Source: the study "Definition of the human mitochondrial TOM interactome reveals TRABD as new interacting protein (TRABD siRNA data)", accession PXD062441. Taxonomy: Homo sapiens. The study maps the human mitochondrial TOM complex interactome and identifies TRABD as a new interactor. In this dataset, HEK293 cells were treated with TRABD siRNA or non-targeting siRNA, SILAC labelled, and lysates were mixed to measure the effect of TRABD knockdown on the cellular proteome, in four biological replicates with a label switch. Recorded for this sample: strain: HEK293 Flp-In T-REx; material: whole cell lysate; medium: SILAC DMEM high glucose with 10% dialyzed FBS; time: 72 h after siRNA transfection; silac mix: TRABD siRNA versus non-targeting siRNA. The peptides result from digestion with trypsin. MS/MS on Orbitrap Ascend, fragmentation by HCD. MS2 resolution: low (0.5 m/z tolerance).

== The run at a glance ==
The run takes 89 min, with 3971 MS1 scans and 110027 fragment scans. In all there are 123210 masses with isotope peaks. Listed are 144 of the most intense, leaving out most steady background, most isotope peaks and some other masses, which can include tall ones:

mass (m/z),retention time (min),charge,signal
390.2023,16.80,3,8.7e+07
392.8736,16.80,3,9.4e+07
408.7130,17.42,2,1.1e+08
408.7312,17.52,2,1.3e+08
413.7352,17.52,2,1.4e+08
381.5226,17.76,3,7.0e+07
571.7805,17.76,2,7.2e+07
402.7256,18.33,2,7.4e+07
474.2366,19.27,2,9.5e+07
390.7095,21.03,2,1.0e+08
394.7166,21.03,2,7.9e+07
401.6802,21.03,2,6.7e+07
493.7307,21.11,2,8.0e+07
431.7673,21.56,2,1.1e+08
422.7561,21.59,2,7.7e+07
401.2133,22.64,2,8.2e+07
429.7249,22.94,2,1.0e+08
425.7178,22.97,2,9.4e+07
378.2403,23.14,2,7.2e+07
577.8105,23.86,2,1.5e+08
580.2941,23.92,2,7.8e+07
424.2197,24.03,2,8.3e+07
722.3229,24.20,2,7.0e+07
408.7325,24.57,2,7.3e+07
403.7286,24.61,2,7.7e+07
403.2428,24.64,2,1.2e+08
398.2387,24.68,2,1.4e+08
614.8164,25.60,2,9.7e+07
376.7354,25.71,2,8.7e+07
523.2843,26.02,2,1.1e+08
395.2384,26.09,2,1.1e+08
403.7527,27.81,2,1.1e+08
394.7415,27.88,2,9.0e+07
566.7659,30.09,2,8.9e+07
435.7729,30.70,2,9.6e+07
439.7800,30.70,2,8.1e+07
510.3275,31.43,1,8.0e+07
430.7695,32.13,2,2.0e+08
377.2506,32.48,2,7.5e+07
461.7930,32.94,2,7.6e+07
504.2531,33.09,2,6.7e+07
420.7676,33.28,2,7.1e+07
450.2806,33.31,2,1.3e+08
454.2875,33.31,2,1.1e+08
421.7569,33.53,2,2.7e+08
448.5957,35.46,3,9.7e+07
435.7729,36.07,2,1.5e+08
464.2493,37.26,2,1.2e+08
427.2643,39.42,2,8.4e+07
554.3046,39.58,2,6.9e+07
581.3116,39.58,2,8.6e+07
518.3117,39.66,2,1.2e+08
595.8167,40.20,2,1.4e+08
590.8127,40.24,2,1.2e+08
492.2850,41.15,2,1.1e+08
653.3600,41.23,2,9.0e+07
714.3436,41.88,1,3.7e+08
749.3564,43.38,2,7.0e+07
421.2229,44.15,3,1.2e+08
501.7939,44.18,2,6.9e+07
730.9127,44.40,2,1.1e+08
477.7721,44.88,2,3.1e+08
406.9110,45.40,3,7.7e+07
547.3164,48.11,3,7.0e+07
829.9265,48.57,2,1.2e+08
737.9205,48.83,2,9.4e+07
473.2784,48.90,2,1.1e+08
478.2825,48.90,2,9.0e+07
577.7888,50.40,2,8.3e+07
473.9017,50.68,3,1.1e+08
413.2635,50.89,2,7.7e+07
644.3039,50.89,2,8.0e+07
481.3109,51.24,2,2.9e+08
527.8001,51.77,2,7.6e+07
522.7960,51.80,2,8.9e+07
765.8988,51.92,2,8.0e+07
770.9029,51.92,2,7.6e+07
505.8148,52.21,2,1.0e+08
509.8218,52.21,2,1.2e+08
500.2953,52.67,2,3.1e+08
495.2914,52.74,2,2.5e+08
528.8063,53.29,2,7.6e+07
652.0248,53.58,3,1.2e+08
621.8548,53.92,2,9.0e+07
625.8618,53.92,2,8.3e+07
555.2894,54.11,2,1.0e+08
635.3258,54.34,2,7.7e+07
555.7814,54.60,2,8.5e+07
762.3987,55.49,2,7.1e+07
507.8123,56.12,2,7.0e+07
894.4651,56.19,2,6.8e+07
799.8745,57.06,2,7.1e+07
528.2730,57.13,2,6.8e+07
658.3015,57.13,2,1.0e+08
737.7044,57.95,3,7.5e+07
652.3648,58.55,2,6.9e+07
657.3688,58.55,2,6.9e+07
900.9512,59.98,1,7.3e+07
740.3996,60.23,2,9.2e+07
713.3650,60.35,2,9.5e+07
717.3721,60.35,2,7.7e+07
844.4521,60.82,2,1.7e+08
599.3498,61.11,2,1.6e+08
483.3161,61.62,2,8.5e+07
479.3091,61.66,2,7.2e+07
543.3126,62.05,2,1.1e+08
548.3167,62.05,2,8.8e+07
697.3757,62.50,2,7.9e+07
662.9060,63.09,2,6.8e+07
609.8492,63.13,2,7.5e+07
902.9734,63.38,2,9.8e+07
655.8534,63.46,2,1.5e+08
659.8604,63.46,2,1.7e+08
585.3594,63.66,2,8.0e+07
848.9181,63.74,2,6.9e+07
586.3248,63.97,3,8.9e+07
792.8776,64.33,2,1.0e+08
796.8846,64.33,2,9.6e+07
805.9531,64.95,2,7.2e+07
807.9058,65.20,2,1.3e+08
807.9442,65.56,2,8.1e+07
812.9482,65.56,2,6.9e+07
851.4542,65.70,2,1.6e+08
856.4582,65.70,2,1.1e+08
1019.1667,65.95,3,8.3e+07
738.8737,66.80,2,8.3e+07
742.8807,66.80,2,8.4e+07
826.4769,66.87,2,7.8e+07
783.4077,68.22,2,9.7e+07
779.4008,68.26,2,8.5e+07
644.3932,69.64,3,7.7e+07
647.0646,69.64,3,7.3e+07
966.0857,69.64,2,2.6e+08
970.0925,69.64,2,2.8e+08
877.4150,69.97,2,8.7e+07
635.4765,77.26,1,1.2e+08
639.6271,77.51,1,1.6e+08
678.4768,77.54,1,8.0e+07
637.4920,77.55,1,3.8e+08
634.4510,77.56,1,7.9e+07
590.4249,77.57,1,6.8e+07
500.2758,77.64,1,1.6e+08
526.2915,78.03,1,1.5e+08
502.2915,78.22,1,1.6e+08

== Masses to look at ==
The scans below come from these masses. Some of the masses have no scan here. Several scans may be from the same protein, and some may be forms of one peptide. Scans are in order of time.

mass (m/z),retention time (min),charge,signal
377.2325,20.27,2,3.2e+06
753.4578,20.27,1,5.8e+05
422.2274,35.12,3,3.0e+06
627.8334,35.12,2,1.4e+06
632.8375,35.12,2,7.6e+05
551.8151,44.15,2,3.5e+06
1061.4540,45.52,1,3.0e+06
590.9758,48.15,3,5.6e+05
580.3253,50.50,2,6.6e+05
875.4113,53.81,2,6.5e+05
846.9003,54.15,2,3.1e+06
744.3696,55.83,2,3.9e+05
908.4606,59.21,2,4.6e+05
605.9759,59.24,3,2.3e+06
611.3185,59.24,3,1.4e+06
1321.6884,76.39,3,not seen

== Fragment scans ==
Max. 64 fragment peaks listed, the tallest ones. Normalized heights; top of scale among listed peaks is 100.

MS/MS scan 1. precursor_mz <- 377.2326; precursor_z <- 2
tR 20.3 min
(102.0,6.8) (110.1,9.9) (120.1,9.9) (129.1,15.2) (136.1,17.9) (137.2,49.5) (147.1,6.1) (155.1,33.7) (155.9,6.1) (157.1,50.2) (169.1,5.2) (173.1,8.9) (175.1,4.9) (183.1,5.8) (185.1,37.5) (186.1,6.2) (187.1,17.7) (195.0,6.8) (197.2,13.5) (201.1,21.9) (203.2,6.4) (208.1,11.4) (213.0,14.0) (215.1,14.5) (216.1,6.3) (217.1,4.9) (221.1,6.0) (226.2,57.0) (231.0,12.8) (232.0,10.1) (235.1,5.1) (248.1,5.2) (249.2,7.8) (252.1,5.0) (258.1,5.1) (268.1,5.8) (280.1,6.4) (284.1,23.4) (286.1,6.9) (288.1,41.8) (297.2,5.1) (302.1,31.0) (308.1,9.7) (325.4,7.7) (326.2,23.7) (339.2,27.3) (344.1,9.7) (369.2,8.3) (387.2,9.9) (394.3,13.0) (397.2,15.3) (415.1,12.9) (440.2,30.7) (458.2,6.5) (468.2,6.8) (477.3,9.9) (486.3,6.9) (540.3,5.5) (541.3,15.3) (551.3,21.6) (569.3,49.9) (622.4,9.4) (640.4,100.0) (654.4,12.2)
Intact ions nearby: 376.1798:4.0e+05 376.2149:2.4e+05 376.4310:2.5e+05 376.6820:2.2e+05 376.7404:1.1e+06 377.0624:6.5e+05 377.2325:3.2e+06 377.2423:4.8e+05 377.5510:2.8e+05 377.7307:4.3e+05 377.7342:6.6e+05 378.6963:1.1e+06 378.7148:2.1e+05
Suggested sequence: LAETLAK[+8.0142], 99%
Source protein: Ran GTPase-activating protein 1 (RANGAP1, P46060)
Labelled peaks:
137.2,y1-H2O
155.1,y1
157.1,a2
185.1,b2
208.1,y2-H2O
226.2,y2
286.1,a3
339.2,y3
387.2,a4
397.2,b4-H2O
415.1,b4
440.2,y4
551.3,y5-H2O
569.3,y5
622.4,y6-H2O
640.4,y6

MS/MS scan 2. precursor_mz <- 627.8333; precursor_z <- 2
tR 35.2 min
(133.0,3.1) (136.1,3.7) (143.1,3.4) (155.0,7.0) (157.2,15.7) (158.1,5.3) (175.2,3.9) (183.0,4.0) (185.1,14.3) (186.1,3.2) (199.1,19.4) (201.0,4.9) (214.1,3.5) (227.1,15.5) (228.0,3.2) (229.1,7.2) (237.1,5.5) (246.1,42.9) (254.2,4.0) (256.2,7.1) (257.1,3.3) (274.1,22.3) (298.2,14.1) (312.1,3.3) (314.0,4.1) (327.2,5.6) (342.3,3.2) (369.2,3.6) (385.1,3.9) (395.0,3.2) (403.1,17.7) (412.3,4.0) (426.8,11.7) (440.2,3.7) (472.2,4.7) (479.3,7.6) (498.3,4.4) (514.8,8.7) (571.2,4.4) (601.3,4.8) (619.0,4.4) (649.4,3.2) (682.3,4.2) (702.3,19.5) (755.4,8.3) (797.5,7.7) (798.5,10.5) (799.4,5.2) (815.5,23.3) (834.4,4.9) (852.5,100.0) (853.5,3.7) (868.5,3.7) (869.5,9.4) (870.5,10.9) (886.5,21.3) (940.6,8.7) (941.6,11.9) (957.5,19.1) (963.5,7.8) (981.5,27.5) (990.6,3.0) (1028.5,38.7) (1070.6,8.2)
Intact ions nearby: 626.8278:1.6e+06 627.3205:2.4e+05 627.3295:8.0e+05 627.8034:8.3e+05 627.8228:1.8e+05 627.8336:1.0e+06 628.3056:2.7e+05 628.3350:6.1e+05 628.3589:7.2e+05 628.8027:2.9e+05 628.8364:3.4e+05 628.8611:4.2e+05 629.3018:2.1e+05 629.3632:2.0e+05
Suggested sequence: ILAAALTEC[+57.0215]HR, 99%
Source protein: Ran GTPase-activating protein 1 (RANGAP1, P46060)
Labelled peaks:
157.2,y1-H2O
175.2,y1
199.1,a2
227.1,b2
298.2,b3
312.1,y2
369.2,b4
412.3,a5
440.2,b5
472.2,y3
479.3,y8^2
514.8,y9^2
601.3,y4
619.0,prec-H2O^2
702.3,y5
797.5,y6-H2O
815.5,y6
869.5,y7-NH3
886.5,y7
940.6,y8-NH3
957.5,y8
1028.5,y9

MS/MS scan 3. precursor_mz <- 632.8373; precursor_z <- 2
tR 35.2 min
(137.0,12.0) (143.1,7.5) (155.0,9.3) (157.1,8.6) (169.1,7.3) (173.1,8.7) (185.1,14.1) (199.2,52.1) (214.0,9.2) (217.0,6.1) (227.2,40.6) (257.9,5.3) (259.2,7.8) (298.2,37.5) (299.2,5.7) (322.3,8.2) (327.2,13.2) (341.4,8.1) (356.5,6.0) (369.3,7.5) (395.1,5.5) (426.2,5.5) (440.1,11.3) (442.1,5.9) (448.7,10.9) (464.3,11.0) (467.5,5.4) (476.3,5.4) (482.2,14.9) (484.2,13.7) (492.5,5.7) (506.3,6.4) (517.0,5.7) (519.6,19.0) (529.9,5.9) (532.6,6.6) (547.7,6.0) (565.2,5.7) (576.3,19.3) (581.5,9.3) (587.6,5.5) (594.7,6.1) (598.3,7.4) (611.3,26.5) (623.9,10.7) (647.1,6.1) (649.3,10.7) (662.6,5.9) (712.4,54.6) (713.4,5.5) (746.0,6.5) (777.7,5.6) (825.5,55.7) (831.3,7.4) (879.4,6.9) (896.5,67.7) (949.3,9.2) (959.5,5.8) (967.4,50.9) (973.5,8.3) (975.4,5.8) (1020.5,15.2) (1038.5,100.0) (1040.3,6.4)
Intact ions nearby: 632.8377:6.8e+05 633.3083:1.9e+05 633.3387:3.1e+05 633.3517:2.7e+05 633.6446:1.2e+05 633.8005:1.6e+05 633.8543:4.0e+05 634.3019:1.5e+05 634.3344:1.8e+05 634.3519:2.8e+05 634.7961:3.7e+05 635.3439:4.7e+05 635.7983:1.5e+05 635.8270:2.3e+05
Against scan 2, this peptide measures about 10.01 Da heavier. Shared peaks include that scan's b2, b3 and b4. Moved by the same mass: scan 2's y1 to 185.1, y2 to 322.3, y3 to 482.2, y4 to 611.3, y5 to 712.4.
Suggested sequence: ILAAALTEC[+57.0215]HR[+10.0083], 99%
Source protein: Ran GTPase-activating protein 1 (RANGAP1, P46060)
Labelled peaks:
185.1,y1
199.2,a2
227.2,b2
298.2,b3
322.3,y2
341.4,a4
369.3,b4
448.7,y7^2
464.3,y3-H2O
482.2,y3
484.2,y8^2
576.3,y10^2
611.3,y4
623.9,prec-H2O^2
712.4,y5
713.4,y5 M+1
825.5,y6
879.4,y7-NH3
896.5,y7
967.4,y8
1020.5,y9-H2O
1038.5,y9

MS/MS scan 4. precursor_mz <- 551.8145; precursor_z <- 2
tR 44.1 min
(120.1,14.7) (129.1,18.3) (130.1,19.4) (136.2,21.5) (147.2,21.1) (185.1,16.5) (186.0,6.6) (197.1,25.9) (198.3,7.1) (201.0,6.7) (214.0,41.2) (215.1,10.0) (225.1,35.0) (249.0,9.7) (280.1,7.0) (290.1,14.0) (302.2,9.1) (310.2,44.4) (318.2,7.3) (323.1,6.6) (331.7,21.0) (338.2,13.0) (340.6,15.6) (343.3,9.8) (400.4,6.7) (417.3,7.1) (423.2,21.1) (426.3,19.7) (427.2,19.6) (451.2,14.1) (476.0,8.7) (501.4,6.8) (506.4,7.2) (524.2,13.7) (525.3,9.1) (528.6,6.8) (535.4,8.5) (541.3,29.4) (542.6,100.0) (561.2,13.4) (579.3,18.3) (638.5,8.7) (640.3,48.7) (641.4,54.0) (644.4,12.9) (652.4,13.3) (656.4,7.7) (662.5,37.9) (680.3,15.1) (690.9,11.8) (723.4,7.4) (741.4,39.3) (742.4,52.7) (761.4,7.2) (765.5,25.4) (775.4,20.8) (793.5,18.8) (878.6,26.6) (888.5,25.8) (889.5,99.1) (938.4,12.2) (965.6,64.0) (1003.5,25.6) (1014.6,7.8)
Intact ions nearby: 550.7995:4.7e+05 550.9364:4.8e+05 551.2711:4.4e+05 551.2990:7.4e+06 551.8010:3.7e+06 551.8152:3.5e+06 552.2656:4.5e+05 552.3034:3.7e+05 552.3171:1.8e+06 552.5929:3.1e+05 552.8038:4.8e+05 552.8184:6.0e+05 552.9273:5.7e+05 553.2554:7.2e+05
Suggested sequence: HSLLQTLYK, 99%
Source protein: Ran GTPase-activating protein 1 (RANGAP1, P46060)
Labelled peaks:
129.1,y1-H2O
130.1,y1-NH3
136.2,Imm-Y
147.2,y1
197.1,a2
225.1,b2
310.2,y2 or a3
338.2,b3
423.2,y3
451.2,b4
506.4,y4-H2O
524.2,y4
542.6,prec-H2O^2
579.3,b5
652.4,y5
662.5,b6-H2O
680.3,b6
765.5,y6
775.4,b7-H2O
793.5,b7
878.6,y7
965.6,y8

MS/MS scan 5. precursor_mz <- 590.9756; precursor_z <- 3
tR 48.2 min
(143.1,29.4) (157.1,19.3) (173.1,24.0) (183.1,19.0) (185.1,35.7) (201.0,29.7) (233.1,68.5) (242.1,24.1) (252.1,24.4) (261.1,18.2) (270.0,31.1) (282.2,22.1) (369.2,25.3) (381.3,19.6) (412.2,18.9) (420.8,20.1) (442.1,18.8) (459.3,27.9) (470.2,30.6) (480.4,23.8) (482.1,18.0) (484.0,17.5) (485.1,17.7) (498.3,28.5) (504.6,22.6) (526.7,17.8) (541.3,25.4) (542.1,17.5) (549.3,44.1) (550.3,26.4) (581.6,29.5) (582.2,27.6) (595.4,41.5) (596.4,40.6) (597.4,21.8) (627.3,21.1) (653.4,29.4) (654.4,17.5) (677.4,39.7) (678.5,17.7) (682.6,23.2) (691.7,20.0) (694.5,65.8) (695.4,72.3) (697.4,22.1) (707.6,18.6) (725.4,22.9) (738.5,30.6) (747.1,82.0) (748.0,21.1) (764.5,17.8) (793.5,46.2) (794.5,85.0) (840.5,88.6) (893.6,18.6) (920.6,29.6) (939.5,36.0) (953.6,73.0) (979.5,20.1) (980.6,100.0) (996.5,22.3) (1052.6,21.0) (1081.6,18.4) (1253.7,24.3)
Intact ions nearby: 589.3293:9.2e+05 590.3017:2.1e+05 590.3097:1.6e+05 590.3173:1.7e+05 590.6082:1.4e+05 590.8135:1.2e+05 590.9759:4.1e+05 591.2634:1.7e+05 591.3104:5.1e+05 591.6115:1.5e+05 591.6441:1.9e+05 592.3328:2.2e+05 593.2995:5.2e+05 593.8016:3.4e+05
Suggested sequence: FLQESNVLYQHNLR[+10.0083], 99%
Source protein: Signal transducer and activator of transcription 3 (STAT3, P40763)
Labelled peaks:
185.1,y1
233.1,a2
261.1,b2
412.2,y3
420.8,y6^2
504.6,y12^3
526.7,y8^2
549.3,y4
627.3,y10^2
677.4,y5
678.5,y5 M+1
840.5,y6
953.6,y7
1052.6,y8
1253.7,y10

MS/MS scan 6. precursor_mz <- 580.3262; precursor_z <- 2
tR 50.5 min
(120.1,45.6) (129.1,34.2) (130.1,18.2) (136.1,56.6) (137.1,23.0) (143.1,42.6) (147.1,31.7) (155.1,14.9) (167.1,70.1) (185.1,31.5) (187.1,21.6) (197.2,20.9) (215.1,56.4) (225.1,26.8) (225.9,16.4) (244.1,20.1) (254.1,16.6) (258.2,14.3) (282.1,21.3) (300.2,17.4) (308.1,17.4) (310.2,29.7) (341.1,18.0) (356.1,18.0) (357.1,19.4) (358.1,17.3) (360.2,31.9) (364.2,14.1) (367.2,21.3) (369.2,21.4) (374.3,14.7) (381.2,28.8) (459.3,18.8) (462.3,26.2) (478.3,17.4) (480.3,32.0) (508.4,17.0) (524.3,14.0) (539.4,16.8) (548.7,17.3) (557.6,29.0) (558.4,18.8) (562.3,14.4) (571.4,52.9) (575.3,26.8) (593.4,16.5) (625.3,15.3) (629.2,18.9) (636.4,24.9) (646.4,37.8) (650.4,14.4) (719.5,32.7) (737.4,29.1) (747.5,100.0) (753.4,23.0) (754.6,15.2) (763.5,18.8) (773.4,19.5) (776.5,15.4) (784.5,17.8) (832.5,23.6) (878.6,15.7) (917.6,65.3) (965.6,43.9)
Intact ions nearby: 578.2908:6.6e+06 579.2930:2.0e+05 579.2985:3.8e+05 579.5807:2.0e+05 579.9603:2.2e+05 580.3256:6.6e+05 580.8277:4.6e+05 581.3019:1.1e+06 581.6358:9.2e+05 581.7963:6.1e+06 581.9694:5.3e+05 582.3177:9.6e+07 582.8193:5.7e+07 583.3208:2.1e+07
Relative to scan 4, the neutral mass is about 57.02 Da heavier. Shared peaks include that scan's y1, y4, y7 and y8. Moved by the same mass: scan 4's b2 to 282.1, b4 to 508.4, b5 to 636.4, b6 to 737.4.
Suggested sequence: H[+57.0215]SLLQTLYK, 80%; alternatively [+57.0215]-HSLLQTLYK, 5%
The peaks do not settle the modification site.
Source protein: Ran GTPase-activating protein 1 (RANGAP1, P46060)
Labelled peaks for the first candidate:
129.1,y1-H2O
136.1,Imm-Y
147.1,y1
167.1,a1
254.1,a2
282.1,b2
310.2,y2
367.2,a3
508.4,b4
524.3,y4
571.4,prec-H2O^2
636.4,b5
737.4,b6
832.5,b7-H2O
878.6,y7
965.6,y8

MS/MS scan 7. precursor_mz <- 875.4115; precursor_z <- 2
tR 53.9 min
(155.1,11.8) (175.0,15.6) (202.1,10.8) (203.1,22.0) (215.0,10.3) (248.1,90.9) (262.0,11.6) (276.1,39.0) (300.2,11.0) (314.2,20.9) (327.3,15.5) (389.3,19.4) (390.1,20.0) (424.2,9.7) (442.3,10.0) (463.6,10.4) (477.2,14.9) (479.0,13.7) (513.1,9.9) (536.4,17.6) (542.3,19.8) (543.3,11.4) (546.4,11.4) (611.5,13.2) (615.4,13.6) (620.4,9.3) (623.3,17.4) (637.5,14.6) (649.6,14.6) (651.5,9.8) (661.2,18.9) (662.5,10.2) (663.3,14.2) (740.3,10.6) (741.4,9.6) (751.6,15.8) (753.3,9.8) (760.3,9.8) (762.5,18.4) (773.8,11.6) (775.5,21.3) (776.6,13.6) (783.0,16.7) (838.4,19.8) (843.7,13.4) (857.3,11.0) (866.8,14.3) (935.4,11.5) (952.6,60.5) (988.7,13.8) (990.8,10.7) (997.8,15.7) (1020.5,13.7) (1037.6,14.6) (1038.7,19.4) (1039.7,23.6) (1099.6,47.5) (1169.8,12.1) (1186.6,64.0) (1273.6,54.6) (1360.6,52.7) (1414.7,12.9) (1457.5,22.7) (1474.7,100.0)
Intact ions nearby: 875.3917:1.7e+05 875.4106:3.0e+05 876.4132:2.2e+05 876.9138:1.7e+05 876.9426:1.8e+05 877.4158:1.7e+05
Suggested sequence: [+57.0215]-AFNSSSFNSNTFLTR, 70%
Source protein: Ran GTPase-activating protein 1 (RANGAP1, P46060), if the peptide is right
Labelled peaks:
175.0,y1
248.1,a2
276.1,b2 or y2
389.3,y3
390.1,b3
477.2,b4
536.4,y4
620.4,y5-NH3
623.3,a6
637.5,y5 or y11^2
751.6,y6
838.4,y7
952.6,y8
1099.6,y9
1186.6,y10
1273.6,y11
1360.6,y12
1474.7,y13

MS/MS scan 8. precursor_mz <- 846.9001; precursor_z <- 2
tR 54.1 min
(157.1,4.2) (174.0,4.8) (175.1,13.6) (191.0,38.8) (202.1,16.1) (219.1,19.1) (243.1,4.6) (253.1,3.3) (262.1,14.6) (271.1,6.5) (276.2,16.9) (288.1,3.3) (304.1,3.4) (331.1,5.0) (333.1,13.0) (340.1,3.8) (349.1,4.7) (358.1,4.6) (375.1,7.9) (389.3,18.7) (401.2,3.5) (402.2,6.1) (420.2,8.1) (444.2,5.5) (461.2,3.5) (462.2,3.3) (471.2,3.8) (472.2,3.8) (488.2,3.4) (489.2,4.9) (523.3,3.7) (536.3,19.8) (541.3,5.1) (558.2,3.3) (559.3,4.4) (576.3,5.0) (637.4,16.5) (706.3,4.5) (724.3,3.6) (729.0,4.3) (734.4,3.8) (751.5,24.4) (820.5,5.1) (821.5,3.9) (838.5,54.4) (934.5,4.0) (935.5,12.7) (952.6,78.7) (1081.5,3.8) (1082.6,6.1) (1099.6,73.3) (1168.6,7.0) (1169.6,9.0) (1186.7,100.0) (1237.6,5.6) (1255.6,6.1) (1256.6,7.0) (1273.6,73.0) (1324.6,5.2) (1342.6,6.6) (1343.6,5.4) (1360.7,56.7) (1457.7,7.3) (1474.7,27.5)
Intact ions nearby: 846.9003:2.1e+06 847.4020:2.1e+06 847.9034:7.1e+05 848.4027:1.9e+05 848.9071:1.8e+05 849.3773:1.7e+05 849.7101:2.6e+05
Suggested sequence: AFNSSSFNSNTFLTR, 99%
Source protein: Ran GTPase-activating protein 1 (RANGAP1, P46060)
Labelled peaks:
157.1,y1-H2O
175.1,y1
191.0,a2
202.1,b2-NH3
219.1,b2
276.2,y2
333.1,b3
389.3,y3
402.2,b4-H2O
420.2,b4
489.2,b5-H2O
536.3,y4
541.3,y9-H2O^2
576.3,b6-H2O
637.4,y5
724.3,b7-NH3
734.4,y6-NH3
751.5,y6
820.5,y7-H2O
934.5,y8-H2O
935.5,y8-NH3
952.6,y8
1081.5,y9-H2O
1082.6,y9-NH3
1099.6,y9
1168.6,y10-H2O
1169.6,y10-NH3
1186.7,y10
1255.6,y11-H2O
1256.6,y11-NH3
1273.6,y11
1342.6,y12-H2O
1360.7,y12
1457.7,y13-NH3
1474.7,y13

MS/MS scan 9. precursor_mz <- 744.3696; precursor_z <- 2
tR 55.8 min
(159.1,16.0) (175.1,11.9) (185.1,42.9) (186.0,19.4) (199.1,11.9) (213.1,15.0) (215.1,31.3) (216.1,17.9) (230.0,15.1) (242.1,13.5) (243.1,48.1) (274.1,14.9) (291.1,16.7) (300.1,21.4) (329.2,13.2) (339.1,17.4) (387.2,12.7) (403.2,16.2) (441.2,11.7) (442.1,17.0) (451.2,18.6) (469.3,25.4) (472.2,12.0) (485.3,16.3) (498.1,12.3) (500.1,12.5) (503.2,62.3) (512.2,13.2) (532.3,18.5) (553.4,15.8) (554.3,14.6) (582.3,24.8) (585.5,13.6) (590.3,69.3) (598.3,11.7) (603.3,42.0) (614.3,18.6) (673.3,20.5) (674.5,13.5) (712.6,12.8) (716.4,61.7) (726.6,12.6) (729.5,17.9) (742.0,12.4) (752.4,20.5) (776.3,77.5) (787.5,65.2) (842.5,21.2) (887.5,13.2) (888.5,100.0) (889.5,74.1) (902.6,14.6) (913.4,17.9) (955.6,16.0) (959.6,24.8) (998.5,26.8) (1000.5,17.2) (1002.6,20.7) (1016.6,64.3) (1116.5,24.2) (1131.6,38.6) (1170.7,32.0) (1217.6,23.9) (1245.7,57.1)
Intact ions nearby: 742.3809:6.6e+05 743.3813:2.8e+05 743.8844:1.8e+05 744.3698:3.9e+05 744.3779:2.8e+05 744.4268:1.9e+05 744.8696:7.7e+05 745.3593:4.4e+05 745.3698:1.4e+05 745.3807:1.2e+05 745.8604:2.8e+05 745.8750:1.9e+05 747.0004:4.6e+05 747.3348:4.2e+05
Suggested sequence: LENDGATALAEAFR[+10.0083], 99%
Source protein: Ran GTPase-activating protein 1 (RANGAP1, P46060)
Labelled peaks:
185.1,y1
215.1,a2
243.1,b2
329.2,a3
403.2,y3
472.2,b4
512.2,b5-NH3
532.3,y4
582.3,b6-H2O
603.3,y5
673.3,a7
716.4,y6
787.5,y7
888.5,y8
959.6,y9
998.5,y10-H2O
1016.6,y10
1131.6,y11
1245.7,y12

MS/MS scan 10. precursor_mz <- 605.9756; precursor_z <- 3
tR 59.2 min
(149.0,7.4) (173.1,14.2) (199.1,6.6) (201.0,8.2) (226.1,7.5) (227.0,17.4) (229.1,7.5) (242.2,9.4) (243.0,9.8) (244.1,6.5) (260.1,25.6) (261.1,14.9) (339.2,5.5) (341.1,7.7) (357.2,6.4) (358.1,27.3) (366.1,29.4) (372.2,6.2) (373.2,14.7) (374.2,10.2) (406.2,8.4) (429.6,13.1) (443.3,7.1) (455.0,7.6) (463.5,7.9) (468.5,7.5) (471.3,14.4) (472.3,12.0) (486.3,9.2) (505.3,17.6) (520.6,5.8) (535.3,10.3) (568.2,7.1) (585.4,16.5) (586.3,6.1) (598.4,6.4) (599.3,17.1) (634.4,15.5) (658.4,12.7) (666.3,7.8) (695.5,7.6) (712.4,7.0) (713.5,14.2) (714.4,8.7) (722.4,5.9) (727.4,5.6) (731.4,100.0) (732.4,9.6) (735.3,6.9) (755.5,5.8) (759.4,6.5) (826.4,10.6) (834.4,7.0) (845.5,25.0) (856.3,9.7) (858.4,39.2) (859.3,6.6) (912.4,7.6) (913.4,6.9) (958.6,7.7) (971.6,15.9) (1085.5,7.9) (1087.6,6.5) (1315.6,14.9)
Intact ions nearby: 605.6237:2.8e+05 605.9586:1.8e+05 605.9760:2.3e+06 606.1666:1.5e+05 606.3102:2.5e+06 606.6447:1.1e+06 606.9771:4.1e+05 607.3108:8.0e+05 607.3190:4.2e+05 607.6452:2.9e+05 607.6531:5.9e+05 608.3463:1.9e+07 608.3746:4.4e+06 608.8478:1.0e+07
Suggested sequence: MQLKPMEINPEMLNK, 99%
Source protein: Ubiquitin carboxyl-terminal hydrolase isozyme L1 (UCHL1, P09936)
Labelled peaks:
242.2,b2-H2O or b4-H2O^2
243.0,b2-NH3 or y2-H2O
260.1,b2
366.1,y6^2
373.2,b3
374.2,y3
429.6,b7^2
486.3,b8^2
505.3,y4
535.3,y9-H2O^2 or b9-NH3^2
598.4,b5
634.4,y5
658.4,y11^2
712.4,b6-NH3
731.4,y6
732.4,y6 M+1
826.4,b14-H2O^2
845.5,y7
858.4,b7
859.3,b7 M+1
958.6,y8
971.6,b8
1085.5,b9
1087.6,y9
1315.6,y11

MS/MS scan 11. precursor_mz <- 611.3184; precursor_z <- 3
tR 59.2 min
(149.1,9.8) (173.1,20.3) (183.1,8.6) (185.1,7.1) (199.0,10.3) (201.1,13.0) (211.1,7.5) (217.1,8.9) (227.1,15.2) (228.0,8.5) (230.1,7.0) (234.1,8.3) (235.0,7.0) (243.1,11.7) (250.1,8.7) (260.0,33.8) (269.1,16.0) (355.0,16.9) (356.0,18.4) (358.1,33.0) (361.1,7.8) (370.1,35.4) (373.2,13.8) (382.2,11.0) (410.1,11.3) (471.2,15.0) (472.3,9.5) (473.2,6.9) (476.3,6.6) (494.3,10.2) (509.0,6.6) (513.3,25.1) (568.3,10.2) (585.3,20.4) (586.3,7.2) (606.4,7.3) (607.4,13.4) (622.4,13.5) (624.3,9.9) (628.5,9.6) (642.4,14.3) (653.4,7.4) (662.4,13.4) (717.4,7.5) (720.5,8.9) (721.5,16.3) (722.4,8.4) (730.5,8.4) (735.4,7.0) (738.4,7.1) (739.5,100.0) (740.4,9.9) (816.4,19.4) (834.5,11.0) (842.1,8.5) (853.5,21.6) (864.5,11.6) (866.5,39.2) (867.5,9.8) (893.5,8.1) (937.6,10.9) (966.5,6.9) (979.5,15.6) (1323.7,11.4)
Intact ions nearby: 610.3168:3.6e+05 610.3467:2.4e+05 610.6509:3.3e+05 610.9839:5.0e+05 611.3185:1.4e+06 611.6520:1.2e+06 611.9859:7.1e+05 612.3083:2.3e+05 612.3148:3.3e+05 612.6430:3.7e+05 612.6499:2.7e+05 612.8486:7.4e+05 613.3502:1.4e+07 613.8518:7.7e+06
Suggested sequence: MQLK[+8.0142]PMEINPEMLNK[+8.0142], 99%
Source protein: Ubiquitin carboxyl-terminal hydrolase isozyme L1 (UCHL1, P09936)
Labelled peaks:
243.1,b2-NH3
260.0,b2
269.1,y2
370.1,y6^2
373.2,b3
382.2,y3
513.3,y4
606.4,b5
624.3,y5-H2O
642.4,y5
653.4,y11-H2O^2
662.4,y11^2
720.5,b6-NH3
721.5,y12-H2O^2 or y6-H2O
730.5,y12^2
739.5,y6
740.4,y6 M+1
842.1,y14-H2O^2
853.5,y7
866.5,b7
867.5,b7 M+1
966.5,y8
979.5,b8
1323.7,y11

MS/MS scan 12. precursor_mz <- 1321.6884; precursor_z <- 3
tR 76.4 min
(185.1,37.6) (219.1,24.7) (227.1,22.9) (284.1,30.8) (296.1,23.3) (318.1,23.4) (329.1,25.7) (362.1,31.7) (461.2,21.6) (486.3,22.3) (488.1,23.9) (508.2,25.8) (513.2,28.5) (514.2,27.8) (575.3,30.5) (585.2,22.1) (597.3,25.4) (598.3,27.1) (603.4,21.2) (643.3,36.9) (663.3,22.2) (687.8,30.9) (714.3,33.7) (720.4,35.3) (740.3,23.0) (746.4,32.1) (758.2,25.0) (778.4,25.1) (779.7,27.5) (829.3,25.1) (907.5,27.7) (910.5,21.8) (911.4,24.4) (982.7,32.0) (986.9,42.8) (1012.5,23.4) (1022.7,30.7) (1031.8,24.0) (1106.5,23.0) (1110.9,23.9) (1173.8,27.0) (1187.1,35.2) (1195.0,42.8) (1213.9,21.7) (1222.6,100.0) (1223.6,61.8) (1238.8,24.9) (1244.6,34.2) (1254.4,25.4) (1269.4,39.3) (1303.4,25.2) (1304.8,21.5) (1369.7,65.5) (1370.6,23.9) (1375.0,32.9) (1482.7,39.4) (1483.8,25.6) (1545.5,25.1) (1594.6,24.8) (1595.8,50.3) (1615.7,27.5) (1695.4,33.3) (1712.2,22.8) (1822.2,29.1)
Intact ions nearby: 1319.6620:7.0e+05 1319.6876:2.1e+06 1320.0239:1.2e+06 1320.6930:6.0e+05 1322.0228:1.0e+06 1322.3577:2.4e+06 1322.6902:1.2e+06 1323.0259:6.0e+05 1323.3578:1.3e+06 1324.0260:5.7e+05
Suggested sequence: FVDVLGLEEESLGSVPAPAC[+57.0215]ALLLLFPLTAQHENFR[+10.0083], 90%
Source protein: Ubiquitin carboxyl-terminal hydrolase isozyme L1 (UCHL1, P09936)
Labelled peaks:
185.1,y1
219.1,a2
362.1,b3
461.2,b4
575.3,y4
603.4,a6
911.4,y7
1012.5,y8
1195.0,y21^2
1222.6,y10
1223.6,y10 M+1
1244.6,y22^2
1369.7,y11
1370.6,y11 M+1
1482.7,y12
1483.8,y12 M+1
1595.8,y13
1695.4,y31^2 or b32^2
1822.2,y15

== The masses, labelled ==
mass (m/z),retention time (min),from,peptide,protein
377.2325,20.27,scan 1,LAETLAK[+8.0142],RANGAP1
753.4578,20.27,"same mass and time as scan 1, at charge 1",LAETLAK[+8.0142],RANGAP1
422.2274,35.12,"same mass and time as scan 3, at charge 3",ILAAALTEC[+57.0215]HR[+10.0083],RANGAP1
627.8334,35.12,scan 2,ILAAALTEC[+57.0215]HR,RANGAP1
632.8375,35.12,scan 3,ILAAALTEC[+57.0215]HR[+10.0083],RANGAP1
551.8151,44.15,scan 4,HSLLQTLYK,RANGAP1
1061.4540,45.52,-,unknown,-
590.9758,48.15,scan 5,FLQESNVLYQHNLR[+10.0083],STAT3
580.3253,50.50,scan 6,H[+57.0215]SLLQTLYK (site uncertain),RANGAP1
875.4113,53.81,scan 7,[+57.0215]-AFNSSSFNSNTFLTR (uncertain),"RANGAP1, if the peptide is right"
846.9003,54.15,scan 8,AFNSSSFNSNTFLTR,RANGAP1
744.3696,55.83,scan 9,LENDGATALAEAFR[+10.0083],RANGAP1
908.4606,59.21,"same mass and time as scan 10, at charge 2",MQLKPMEINPEMLNK,UCHL1
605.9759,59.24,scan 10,MQLKPMEINPEMLNK,UCHL1
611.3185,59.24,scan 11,MQLK[+8.0142]PMEINPEMLNK[+8.0142],UCHL1
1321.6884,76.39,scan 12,FVDVLGLEEESLGSVPAPAC[+57.0215]ALLLLFPLTAQHENFR[+10.0083],UCHL1

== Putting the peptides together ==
- Scans 1, 2, 3, 4, 6, 8 and 9: 5 peptides of Ran GTPase-activating protein 1 (RANGAP1, P46060). These scans cover residues 9-15, 161-171, 192-205, 501-515 and 578-586 of its 587 residues. Scan 7 may belong here too.
- Scans 10, 11 and 12: 2 peptides of Ubiquitin carboxyl-terminal hydrolase isozyme L1 (UCHL1, P09936). These scans cover residues 1-15 and 28-63 of its 223 residues.